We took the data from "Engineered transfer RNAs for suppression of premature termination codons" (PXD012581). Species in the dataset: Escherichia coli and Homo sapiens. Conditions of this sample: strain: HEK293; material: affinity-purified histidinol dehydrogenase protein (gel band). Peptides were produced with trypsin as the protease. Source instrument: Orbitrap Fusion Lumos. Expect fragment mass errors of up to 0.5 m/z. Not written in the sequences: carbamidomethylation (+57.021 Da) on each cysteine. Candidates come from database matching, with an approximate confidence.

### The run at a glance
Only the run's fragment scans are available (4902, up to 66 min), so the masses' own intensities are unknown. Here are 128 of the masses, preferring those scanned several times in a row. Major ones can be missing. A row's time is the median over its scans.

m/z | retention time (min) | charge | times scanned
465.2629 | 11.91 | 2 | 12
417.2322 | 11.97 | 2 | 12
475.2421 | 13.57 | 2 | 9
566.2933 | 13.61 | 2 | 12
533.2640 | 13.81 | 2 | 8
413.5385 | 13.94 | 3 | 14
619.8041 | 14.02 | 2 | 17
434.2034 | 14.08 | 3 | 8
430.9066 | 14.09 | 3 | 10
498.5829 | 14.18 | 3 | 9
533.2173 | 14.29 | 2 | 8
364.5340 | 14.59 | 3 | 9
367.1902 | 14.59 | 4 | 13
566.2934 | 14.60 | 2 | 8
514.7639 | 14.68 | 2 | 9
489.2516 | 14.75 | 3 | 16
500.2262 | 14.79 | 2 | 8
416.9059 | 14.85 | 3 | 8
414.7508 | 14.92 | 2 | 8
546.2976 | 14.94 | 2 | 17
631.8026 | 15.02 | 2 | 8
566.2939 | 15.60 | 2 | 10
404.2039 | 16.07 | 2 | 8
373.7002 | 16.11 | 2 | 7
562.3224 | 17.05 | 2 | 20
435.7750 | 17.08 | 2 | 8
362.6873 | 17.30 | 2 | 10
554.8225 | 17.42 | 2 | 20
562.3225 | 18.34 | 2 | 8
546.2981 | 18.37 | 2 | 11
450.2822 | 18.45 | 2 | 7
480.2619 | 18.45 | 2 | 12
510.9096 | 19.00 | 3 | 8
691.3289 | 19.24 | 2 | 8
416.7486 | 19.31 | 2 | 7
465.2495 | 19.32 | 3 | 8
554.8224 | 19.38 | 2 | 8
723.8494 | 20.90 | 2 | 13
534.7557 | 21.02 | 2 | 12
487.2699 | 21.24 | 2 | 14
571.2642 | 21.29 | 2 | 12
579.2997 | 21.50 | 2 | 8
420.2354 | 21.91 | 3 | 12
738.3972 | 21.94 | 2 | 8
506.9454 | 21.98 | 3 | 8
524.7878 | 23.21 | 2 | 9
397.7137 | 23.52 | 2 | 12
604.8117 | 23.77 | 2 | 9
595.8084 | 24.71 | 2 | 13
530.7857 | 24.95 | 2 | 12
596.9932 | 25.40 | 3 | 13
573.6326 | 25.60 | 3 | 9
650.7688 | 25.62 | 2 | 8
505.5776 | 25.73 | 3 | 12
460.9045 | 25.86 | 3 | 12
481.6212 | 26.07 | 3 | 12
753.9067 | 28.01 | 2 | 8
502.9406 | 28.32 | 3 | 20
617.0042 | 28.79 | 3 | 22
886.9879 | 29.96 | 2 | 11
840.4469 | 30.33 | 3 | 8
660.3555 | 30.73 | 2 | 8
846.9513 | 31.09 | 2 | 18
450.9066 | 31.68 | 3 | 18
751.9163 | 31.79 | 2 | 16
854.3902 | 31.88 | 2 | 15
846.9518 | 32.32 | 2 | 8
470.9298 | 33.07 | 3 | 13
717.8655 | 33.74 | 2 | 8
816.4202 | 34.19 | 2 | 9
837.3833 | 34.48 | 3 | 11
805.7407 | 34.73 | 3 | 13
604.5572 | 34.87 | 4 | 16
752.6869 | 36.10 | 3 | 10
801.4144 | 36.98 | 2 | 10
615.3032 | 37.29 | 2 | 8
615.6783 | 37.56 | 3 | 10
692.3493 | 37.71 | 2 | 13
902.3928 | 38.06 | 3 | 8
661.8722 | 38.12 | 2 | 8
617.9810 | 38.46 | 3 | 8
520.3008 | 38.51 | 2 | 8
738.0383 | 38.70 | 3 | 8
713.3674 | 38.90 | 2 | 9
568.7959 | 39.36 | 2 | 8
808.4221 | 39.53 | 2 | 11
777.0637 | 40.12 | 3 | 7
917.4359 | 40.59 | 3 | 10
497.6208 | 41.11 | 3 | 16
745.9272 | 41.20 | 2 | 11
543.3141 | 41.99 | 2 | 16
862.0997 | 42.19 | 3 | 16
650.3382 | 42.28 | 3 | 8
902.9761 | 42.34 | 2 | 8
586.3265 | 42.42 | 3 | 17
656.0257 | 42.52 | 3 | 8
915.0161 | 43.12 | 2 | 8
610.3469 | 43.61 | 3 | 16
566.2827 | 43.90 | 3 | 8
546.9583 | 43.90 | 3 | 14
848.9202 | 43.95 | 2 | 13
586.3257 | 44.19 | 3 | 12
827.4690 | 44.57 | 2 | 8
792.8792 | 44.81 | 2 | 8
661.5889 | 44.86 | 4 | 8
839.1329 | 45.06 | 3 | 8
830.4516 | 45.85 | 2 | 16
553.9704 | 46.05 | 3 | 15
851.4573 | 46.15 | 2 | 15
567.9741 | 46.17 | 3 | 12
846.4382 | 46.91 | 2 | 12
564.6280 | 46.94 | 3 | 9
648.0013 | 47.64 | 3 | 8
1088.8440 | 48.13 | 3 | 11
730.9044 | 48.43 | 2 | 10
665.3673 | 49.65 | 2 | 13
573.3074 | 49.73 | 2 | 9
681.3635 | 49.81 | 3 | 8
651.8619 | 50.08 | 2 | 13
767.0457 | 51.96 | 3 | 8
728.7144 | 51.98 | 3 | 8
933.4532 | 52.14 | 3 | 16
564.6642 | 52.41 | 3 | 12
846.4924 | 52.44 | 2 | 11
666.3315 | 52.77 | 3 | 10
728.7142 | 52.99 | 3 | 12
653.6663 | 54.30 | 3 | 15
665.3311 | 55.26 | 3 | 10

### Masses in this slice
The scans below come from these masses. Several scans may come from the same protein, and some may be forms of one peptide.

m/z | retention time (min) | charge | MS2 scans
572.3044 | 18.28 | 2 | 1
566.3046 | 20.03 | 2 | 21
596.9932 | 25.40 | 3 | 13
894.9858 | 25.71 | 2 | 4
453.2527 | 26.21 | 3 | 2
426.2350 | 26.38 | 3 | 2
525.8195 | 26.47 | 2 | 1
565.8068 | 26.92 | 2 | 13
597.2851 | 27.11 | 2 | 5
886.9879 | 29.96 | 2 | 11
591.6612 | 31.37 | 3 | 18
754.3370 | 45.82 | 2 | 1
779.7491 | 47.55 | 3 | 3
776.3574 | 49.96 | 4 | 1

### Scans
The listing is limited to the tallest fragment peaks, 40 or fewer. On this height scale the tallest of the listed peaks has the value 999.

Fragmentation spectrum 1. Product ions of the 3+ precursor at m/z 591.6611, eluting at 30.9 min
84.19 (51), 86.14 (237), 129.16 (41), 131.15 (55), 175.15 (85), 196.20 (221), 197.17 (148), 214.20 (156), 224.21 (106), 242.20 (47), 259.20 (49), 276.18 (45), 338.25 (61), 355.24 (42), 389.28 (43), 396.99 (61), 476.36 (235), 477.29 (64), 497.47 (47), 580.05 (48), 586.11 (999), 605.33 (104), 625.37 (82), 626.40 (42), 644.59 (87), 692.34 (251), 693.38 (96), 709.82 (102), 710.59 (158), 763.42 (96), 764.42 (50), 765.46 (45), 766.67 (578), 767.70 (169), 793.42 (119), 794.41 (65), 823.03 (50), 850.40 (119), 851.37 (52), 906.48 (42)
ID: QLLMRPAISASESITR (confidence 99%)
Interpreted peaks: 586.11 [p-H2O+++]; 766.67 [y14++]; 692.34 [y6]; 86.14 [immonium L/I]; 476.36 [y4]; 214.20 [a2]; 793.42 [b7-NH3]; 850.40 [y8]; 224.21 [b2-H2O]; 605.33 [y5]; 709.82 [y13++]; 693.38 [y6 isotope]; 763.42 [y7]; 644.59 [y12++]; 175.15 [y1]; 625.37 [b5-NH3]; 794.41 [b7-NH3 isotope]; 477.29 [y4 isotope]; 338.25 [b3-NH3]; 851.37 [y8 isotope]; 764.42 [y7 isotope]; 823.03 [y15++]; 259.20 [y2-NH3]; 242.20 [b2]; 276.18 [y2]; 389.28 [y3]; 355.24 [b3]; 626.40 [b5-NH3 isotope]

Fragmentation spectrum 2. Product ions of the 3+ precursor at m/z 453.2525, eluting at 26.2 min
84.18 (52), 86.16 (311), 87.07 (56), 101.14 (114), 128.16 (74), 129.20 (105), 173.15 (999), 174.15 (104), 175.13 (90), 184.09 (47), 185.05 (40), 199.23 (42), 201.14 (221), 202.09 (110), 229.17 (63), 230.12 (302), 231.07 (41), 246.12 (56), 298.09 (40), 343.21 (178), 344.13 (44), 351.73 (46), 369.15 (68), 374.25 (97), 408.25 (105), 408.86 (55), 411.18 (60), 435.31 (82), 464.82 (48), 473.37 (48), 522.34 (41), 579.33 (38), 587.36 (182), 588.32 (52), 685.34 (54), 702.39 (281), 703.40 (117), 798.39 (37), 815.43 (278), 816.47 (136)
ID: TVNDILDNVKAR (confidence 99%)
Interpreted peaks: 173.15 [a2]; 86.16 [immonium L/I]; 702.39 [y6]; 815.43 [y7]; 201.14 [b2]; 587.36 [y5]; 816.47 [y7 isotope]; 703.40 [y6 isotope]; 101.14 [b2++]; 408.25 [y7++]; 374.25 [y3]; 175.13 [y1]; 229.17 [y2-NH3]; 246.12 [y2]; 685.34 [y6-NH3]; 588.32 [y5 isotope]; 473.37 [y4]; 464.82 [y8++]; 351.73 [y6++]; 522.34 [y9++]; 298.09 [b3-NH3]; 579.33 [y10++]

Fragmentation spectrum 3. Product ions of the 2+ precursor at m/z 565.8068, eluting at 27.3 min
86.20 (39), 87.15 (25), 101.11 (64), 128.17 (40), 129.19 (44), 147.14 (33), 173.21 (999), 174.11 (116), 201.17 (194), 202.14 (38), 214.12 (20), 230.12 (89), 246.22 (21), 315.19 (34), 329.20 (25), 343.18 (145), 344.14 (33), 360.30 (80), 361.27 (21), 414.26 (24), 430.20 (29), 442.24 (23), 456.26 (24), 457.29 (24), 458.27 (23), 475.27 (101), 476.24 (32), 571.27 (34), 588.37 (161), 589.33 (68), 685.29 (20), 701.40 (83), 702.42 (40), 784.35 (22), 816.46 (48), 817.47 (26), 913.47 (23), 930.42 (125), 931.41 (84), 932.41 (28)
Against scan 2, this peptide measures about 227.14 Da lighter. The peaks in common include that scan's b2. Moved by the same mass: scan 2's y3 to 147.14 (y1 here), y4 to 246.22 (y2 here), y5 to 360.30 (y3 here), y6 to 475.27 (y4 here), y7 to 588.37 (y5 here).
ID: TVNDILDNVK (confidence 99%)
Interpreted peaks: 173.21 [a2]; 201.17 [b2]; 588.37 [y5]; 343.18 [y3-NH3]; 930.42 [y8]; 475.27 [y4]; 931.41 [y8 isotope]; 701.40 [y6]; 360.30 [y3]; 589.33 [y5 isotope]; 816.46 [y7]; 129.19 [y1-H2O]; 702.42 [y6 isotope]; 86.20 [immonium L/I]; 315.19 [b3]; 571.27 [y5-NH3]; 147.14 [y1]; 476.24 [y4 isotope]; 430.20 [b4]; 817.47 [y7 isotope]; 913.47 [y8-NH3]; 246.22 [y2]; 361.27 [y3 isotope]

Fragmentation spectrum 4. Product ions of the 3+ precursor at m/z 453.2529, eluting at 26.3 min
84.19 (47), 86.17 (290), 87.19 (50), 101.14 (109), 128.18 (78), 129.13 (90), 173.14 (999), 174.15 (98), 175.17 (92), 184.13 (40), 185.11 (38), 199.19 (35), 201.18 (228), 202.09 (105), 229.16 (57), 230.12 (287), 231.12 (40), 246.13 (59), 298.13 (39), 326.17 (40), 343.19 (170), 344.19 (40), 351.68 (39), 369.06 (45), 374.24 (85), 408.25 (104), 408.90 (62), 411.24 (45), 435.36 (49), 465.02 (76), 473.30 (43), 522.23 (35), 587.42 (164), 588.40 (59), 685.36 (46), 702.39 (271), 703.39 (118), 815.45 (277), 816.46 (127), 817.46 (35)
The same precursor as scan 2 and at about the same time. Recurring here: scan 2's y4, y5, y6, y6++, y7, y7++, y8++ and y9++.
ID: TVNDILDNVKAR (confidence 99%)
Interpreted peaks: 173.14 [a2]; 86.17 [immonium L/I]; 815.45 [y7]; 702.39 [y6]; 201.18 [b2]; 587.42 [y5]; 816.46 [y7 isotope]; 703.39 [y6 isotope]; 101.14 [b2++]; 408.25 [y7++]; 175.17 [y1]; 374.24 [y3]; 465.02 [y8++]; 246.13 [y2]; 588.40 [y5 isotope]; 685.36 [y6-NH3]; 473.30 [y4]; 351.68 [y6++]; 298.13 [b3-NH3]; 522.23 [y9++]

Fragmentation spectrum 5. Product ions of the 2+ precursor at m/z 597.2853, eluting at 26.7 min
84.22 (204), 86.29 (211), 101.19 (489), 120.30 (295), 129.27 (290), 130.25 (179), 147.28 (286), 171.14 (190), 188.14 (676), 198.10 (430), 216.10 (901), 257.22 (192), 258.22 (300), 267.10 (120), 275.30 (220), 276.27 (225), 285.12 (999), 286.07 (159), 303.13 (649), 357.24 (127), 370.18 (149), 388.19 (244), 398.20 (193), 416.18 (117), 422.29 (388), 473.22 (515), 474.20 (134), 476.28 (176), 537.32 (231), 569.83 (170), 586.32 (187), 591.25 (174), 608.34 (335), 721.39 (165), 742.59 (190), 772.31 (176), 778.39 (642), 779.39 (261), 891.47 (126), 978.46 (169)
ID: KSSLGNDETDK (confidence 98%)
Interpreted peaks: 285.12 [b3-H2O]; 216.10 [b2]; 188.14 [a2]; 303.13 [b3]; 778.39 [y7]; 473.22 [b5]; 101.19 [a1]; 198.10 [b2-H2O]; 779.39 [y7 isotope]; 388.19 [a4]; 398.20 [b4-H2O]; 978.46 [y9]; 721.39 [y6]; 891.47 [y8]; 416.18 [b4]

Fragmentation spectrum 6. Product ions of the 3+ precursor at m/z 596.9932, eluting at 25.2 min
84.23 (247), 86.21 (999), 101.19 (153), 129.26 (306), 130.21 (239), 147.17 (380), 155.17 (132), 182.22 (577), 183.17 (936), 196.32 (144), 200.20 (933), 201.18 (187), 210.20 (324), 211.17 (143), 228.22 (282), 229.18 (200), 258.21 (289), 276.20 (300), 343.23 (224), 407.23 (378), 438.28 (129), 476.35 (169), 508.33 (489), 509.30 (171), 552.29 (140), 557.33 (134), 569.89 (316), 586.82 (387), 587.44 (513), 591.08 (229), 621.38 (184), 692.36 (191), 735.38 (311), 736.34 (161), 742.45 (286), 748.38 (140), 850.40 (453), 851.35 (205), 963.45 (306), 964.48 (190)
ID: not identified

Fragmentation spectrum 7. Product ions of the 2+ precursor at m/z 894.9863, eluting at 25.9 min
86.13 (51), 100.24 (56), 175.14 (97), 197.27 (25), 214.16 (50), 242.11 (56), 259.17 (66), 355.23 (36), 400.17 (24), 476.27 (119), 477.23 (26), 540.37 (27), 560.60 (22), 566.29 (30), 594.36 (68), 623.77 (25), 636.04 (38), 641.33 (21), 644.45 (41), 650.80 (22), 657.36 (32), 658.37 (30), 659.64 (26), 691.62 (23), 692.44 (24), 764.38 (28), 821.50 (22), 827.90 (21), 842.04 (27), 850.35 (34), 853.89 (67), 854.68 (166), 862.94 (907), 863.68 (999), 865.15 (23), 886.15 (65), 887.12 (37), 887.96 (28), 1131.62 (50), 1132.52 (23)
Against scan 1, this peptide measures about 16.00 Da heavier. Shared peaks include that scan's b2, b3, y1, y4, y6, y8 and y12++.
ID: QLLM(ox)RPAISASESITR (confidence 99%)
Interpreted peaks: 476.27 [y4]; 175.14 [y1]; 259.17 [y2-NH3]; 886.15 [p-H2O++]; 242.11 [b2]; 86.13 [immonium L/I]; 214.16 [a2]; 1131.62 [y11]; 644.45 [y12++]; 355.23 [b3]; 850.35 [y8]; 658.37 [b5]; 566.29 [y11++]; 477.23 [y4 isotope]; 692.44 [y6]; 1132.52 [y11 isotope]; 641.33 [b5-NH3]

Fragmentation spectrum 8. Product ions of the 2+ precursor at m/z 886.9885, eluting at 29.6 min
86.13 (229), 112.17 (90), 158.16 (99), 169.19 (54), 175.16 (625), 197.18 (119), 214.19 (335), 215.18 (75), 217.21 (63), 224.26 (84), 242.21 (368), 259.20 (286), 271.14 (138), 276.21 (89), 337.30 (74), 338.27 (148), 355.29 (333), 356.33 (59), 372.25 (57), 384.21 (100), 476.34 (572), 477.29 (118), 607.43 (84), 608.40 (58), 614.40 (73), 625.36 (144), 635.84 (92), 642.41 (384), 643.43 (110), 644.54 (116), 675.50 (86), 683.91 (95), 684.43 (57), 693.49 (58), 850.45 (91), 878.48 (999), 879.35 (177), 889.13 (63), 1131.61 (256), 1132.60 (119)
The same neutral mass as scan 1, at another charge. Recurring here: that scan's b2, b3, y1, y2, y4, y8 and y12++.
ID: QLLMRPAISASESITR (confidence 99%)
Interpreted peaks: 878.48 [p-H2O++]; 175.16 [y1]; 476.34 [y4]; 642.41 [b5]; 242.21 [b2]; 214.19 [a2]; 355.29 [b3]; 259.20 [y2-NH3]; 1131.61 [y11]; 86.13 [immonium L/I]; 338.27 [b3-NH3]; 625.36 [b5-NH3]; 1132.60 [y11 isotope]; 477.29 [y4 isotope]; 644.54 [y12++]; 643.43 [b5 isotope]; 158.16 [y1-NH3]; 850.45 [y8]; 276.21 [y2]; 224.26 [b2-H2O]; 337.30 [b3-H2O]; 614.40 [a5]; 356.33 [b3 isotope]; 372.25 [y3-NH3]

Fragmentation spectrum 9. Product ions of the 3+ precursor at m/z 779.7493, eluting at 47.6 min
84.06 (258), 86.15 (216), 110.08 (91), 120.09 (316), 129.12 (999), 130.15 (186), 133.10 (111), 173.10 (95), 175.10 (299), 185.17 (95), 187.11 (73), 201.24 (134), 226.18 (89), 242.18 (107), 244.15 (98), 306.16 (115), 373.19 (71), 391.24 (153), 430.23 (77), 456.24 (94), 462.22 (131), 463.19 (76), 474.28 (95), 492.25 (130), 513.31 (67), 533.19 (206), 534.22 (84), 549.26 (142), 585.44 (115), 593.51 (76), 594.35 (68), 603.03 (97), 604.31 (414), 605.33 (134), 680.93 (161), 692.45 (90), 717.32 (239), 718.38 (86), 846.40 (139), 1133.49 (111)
ID: FDKTTVTALKVSAEEIAAASER (confidence 99%)
Interpreted peaks: 604.31 [y6]; 120.09 [immonium F]; 175.10 [y1]; 717.32 [y7]; 86.15 [immonium L/I]; 533.19 [y5]; 680.93 [y13++]; 391.24 [y3 or b3]; 549.26 [y16+++]; 846.40 [y8]; 605.33 [y6 isotope]; 462.22 [y4]; 492.25 [b4]; 1133.49 [y11]; 603.03 [b11++]; 474.28 [b4-H2O]; 692.45 [b6 or y20+++]; 718.38 [y7 isotope]; 534.22 [y5 isotope]

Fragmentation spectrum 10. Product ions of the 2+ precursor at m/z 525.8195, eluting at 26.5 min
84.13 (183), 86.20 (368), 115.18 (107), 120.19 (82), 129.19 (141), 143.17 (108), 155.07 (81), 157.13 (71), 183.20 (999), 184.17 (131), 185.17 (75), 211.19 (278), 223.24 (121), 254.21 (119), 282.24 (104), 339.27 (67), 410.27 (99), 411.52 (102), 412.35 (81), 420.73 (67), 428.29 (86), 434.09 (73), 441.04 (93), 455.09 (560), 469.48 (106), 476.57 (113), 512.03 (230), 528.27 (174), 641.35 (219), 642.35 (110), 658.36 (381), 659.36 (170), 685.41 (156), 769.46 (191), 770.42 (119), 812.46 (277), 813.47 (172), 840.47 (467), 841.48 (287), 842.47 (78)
ID: LPKAVPGGSPK (confidence 98%)
Interpreted peaks: 183.20 [a2]; 840.47 [y9]; 841.48 [y9 isotope]; 211.19 [b2]; 641.35 [y7]; 129.19 [y1-H2O]; 223.24 [y5++]; 642.35 [y7 isotope]; 469.48 [y10++]; 410.27 [b4]; 428.29 [y5-NH3]; 339.27 [b3]; 420.73 [y9++]

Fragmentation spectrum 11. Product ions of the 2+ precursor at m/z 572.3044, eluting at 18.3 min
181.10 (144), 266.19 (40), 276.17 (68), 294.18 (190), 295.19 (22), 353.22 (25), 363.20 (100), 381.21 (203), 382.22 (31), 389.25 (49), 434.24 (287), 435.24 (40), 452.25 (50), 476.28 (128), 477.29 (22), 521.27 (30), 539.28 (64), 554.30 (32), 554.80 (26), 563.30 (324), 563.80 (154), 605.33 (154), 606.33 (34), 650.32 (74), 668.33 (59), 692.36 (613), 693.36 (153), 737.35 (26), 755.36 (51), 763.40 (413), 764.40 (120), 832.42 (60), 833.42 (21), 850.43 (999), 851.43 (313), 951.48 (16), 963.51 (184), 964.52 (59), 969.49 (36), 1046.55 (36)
ID: RHTGERPYK (confidence 40%); VLLMPNGPM(ox)R (confidence 10%)
More than one peptide fits the precursor and some of the fragments.
Interpreted peaks (top candidate): 850.43 [y7]; 692.36 [y5]; 851.43 [y7 isotope]; 434.24 [b4-H2O]; 294.18 [b2]; 693.36 [y5 isotope]; 276.17 [b2-H2O]; 832.42 [y7-H2O]; 452.25 [b4]; 389.25 [y3-H2O]; 266.19 [a2]; 737.35 [b6]

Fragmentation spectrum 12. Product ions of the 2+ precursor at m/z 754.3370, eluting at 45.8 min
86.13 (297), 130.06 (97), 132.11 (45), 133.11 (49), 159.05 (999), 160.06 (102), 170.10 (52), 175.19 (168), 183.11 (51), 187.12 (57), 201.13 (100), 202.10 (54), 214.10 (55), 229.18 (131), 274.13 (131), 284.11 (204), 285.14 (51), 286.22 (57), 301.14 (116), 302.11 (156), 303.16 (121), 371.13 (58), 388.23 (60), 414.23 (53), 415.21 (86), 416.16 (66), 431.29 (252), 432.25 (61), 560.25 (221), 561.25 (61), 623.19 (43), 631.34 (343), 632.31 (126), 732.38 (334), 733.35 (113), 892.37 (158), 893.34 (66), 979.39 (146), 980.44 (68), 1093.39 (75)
ID: IDWNSCTAEQQR (confidence 99%)
Interpreted peaks: 159.05 [immonium W]; 631.34 [y5]; 732.38 [y6]; 431.29 [y3]; 560.25 [y4]; 175.19 [y1]; 892.37 [y7]; 979.39 [y8]; 229.18 [b2]; 632.31 [y5 isotope]; 303.16 [y2]; 733.35 [y6 isotope]; 201.13 [a2]; 415.21 [b3]; 1093.39 [y9]; 980.44 [y8 isotope]; 893.34 [y7 isotope]; 432.25 [y3 isotope]; 561.25 [y4 isotope]; 286.22 [y2-NH3]; 414.23 [y3-NH3]

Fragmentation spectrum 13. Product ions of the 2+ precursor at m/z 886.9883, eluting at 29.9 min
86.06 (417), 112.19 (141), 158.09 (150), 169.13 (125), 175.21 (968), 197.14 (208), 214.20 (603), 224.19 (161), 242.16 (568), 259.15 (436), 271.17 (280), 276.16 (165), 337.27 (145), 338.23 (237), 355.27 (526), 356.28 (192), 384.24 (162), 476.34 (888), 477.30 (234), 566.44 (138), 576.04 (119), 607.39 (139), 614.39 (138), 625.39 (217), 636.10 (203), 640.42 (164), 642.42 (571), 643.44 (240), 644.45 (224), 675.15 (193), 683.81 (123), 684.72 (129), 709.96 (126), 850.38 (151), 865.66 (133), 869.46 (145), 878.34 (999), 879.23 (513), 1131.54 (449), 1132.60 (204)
Same precursor as scan 8 and at about the same time. The peaks in common include that scan's b2, b3, b5, y1, y2, y4, y8 and y11.
ID: QLLMRPAISASESITR (confidence 99%)
Interpreted peaks: 878.34 [p-H2O++]; 175.21 [y1]; 476.34 [y4]; 214.20 [a2]; 642.42 [b5]; 242.16 [b2]; 355.27 [b3]; 1131.54 [y11]; 259.15 [y2-NH3]; 86.06 [immonium L/I]; 643.44 [b5 isotope]; 338.23 [b3-NH3]; 477.30 [y4 isotope]; 625.39 [b5-NH3]; 1132.60 [y11 isotope]; 276.16 [y2]; 224.19 [b2-H2O]; 850.38 [y8]; 158.09 [y1-NH3]; 337.27 [b3-H2O]; 614.39 [a5]; 566.44 [y11++]; 709.96 [y13++]

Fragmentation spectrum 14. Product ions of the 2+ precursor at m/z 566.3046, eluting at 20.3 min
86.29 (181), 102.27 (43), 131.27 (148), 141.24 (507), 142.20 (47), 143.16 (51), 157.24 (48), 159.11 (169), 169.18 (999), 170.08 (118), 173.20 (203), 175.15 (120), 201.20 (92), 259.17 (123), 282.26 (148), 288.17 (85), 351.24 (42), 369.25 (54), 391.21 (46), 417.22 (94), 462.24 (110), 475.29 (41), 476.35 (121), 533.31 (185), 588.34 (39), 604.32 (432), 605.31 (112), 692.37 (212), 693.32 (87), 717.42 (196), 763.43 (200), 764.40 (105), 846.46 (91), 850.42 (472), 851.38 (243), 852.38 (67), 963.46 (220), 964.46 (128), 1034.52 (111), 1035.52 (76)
ID: unknown

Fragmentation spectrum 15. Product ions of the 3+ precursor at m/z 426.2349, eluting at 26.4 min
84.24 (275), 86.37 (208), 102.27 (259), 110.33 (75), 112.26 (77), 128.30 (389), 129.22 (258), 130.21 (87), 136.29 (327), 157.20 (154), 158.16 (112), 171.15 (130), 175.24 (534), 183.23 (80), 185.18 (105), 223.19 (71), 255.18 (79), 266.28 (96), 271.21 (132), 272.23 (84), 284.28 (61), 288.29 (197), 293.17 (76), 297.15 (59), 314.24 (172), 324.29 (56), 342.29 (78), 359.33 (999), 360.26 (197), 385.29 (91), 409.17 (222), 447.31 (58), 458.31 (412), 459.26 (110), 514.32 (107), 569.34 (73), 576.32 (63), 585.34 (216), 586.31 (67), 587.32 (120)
ID: TASVADIYAPIR (confidence 50%)
Interpreted peaks: 359.33 [b4]; 175.24 [y1]; 136.29 [immonium Y]; 86.37 [immonium L/I]; 288.29 [y2]; 360.26 [b4 isotope]; 157.20 [y1-H2O]; 271.21 [y2-NH3]; 385.29 [y3]

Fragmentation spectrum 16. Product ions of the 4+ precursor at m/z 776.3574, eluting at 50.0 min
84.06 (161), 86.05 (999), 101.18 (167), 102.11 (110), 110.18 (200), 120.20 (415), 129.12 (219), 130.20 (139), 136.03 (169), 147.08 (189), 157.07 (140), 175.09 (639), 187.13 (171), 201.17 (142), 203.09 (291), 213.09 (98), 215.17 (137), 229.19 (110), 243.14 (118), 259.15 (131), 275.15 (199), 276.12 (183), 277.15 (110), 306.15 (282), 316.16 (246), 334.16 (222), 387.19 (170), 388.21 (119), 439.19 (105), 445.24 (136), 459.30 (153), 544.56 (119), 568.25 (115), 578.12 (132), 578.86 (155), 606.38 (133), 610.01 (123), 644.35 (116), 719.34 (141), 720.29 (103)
ID: no confident match

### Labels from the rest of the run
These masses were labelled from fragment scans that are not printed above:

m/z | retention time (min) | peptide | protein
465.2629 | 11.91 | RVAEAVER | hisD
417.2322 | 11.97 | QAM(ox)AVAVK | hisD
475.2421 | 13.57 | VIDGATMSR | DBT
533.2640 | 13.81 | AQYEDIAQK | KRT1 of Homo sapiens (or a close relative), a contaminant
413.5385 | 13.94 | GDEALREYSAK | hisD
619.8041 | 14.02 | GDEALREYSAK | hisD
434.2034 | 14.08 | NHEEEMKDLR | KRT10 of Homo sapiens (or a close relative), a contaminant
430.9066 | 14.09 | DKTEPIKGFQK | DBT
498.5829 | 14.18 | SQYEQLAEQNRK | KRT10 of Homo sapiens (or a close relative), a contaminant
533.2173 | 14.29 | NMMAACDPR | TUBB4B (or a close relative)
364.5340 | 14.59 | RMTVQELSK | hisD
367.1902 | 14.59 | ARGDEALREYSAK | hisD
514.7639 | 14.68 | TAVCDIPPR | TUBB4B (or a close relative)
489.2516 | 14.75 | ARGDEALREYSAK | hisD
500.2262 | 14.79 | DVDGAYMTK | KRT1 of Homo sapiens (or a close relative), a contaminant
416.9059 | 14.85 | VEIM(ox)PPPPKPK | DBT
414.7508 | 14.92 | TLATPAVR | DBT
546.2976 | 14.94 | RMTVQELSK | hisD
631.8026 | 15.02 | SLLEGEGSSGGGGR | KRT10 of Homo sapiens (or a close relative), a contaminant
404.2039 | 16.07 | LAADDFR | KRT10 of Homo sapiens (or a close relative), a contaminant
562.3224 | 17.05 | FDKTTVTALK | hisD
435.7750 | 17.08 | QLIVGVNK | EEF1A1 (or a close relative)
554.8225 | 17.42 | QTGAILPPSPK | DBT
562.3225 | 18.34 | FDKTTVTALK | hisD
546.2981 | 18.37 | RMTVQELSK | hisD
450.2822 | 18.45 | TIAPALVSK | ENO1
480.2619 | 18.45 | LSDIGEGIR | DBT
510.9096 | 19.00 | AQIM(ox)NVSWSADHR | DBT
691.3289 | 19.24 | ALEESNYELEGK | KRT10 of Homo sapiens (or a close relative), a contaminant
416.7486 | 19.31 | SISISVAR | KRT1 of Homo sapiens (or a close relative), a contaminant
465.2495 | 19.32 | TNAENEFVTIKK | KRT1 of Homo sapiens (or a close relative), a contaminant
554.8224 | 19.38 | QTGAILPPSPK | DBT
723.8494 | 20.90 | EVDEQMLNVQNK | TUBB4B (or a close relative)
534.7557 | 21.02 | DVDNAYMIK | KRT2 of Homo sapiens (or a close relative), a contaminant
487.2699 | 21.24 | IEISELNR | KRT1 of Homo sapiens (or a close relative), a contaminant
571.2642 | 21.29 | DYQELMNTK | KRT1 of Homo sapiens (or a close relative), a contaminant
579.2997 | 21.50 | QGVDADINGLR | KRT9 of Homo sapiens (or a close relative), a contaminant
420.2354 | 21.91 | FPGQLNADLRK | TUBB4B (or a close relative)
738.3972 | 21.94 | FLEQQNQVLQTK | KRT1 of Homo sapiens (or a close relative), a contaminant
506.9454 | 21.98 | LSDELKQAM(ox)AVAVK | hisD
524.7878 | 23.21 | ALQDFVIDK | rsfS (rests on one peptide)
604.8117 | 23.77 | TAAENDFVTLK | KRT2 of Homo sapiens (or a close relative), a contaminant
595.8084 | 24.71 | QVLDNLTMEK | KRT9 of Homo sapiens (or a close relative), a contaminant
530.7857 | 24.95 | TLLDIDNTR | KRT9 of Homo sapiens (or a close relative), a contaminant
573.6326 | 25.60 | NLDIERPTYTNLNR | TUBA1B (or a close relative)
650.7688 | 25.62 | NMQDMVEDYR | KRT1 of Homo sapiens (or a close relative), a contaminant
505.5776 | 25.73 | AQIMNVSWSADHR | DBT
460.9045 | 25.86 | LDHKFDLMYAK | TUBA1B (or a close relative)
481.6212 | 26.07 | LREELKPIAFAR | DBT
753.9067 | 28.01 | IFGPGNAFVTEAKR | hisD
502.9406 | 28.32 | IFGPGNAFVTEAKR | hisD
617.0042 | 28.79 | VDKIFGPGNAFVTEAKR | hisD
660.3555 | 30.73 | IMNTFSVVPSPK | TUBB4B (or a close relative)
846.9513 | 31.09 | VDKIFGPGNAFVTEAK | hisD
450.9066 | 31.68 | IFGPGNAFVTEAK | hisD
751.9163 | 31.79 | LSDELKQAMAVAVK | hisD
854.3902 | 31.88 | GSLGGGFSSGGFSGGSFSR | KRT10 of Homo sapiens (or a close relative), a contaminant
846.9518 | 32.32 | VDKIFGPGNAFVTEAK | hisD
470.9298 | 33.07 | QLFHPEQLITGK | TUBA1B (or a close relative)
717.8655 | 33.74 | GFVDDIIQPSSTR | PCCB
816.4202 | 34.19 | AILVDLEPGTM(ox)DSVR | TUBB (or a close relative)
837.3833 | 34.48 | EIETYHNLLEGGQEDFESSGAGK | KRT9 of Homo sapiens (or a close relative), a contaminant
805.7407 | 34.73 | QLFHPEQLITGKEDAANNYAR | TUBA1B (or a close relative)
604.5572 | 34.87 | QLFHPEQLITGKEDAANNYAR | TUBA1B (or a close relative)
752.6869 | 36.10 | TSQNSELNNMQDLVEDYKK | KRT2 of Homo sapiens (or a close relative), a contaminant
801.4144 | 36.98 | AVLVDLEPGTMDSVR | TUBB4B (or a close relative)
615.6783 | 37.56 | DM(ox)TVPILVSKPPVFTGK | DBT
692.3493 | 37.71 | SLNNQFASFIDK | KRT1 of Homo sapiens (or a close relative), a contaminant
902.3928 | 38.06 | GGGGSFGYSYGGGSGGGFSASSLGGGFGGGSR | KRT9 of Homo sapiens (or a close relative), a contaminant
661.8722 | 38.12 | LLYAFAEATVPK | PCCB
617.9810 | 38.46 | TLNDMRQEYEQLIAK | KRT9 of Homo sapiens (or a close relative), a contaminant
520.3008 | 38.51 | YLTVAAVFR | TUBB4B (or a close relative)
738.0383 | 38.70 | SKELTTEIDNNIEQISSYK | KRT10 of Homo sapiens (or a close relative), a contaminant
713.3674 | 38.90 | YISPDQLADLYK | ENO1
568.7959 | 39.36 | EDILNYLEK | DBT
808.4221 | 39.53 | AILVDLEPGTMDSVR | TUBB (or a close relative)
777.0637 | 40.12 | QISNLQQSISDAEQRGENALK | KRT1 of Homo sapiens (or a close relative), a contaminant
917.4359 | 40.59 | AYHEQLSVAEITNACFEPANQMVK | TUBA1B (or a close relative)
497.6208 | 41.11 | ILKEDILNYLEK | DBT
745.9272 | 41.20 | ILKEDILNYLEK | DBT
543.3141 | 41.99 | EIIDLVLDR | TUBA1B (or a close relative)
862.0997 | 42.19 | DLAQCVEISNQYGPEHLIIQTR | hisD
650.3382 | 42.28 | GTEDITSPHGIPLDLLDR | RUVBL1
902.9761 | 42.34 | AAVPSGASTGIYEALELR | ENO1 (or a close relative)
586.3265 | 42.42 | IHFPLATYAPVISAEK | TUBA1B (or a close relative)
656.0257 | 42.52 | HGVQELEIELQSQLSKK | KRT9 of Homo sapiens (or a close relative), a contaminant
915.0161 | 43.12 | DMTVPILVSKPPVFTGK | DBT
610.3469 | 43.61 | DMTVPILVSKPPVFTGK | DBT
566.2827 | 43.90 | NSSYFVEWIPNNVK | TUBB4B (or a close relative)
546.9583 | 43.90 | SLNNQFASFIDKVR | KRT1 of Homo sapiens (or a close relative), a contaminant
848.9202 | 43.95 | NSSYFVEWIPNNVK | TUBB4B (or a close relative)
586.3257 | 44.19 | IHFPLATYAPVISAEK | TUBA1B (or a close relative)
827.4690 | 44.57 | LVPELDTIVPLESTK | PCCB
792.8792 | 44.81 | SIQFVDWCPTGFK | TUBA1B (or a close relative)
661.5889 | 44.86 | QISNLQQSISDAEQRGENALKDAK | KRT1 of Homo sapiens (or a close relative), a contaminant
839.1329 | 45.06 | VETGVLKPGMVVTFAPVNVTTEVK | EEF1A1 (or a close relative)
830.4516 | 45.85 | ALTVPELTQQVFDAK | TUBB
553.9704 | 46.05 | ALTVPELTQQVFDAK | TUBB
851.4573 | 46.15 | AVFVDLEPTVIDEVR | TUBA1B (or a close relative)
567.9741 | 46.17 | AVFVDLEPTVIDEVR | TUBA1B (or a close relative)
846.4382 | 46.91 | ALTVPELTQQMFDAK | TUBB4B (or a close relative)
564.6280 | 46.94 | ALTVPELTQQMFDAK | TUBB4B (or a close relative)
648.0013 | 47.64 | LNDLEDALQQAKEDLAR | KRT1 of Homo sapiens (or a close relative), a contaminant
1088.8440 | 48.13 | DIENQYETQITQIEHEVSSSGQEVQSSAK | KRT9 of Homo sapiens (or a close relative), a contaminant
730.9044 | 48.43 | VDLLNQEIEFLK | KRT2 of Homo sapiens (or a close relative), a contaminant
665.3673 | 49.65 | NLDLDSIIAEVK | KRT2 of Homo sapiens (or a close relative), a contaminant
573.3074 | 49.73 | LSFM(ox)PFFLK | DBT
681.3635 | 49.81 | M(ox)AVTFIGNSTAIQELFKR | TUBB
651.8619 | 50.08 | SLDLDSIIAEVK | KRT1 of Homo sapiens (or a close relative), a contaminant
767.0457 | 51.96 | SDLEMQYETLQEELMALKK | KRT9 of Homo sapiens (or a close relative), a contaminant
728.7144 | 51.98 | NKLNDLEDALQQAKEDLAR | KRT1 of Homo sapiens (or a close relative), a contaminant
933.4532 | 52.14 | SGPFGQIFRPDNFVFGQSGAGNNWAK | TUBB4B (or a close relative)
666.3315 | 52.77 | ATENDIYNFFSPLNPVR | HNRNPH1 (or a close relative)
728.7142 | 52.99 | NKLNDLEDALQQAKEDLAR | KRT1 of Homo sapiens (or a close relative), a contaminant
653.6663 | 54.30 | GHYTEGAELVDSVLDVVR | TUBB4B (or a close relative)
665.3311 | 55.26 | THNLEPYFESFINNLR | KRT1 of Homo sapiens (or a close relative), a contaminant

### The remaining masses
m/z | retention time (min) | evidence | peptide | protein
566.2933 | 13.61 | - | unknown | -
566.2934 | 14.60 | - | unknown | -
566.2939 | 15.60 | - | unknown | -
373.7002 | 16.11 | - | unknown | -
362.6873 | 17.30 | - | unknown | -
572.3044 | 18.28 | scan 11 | RHTGERPYK (only a guess) | -
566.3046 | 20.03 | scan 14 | unknown | -
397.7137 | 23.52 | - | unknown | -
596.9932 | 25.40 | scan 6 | unknown | -
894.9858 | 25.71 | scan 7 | QLLM(ox)RPAISASESITR | hisD
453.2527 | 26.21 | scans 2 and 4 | TVNDILDNVKAR | hisD
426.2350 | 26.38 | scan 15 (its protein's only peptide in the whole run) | TASVADIYAPIR (uncertain) | fdnG, if the peptide is right (rests on one peptide)
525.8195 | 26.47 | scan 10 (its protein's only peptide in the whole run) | LPKAVPGGSPK | ARHGEF26 (rests on one peptide)
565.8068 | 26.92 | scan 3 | TVNDILDNVK | hisD
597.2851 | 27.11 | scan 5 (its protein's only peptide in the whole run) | KSSLGNDETDK | COBL (rests on one peptide)
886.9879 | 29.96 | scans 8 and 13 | QLLMRPAISASESITR | hisD
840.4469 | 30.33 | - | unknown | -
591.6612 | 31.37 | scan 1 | QLLMRPAISASESITR | hisD
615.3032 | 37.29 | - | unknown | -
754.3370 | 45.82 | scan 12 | IDWNSCTAEQQR | hisD
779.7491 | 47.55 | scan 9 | FDKTTVTALKVSAEEIAAASER | hisD
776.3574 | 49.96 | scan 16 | unknown | -
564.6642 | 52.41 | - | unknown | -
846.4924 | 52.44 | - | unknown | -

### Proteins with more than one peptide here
- Scans 1, 2, 3, 4, 7, 8, 9, 12 and 13: 5 peptides of Histidinol dehydrogenase (hisD, P06988, Escherichia coli). These scans cover residues 7-46 and 58-79 of its 434 residues.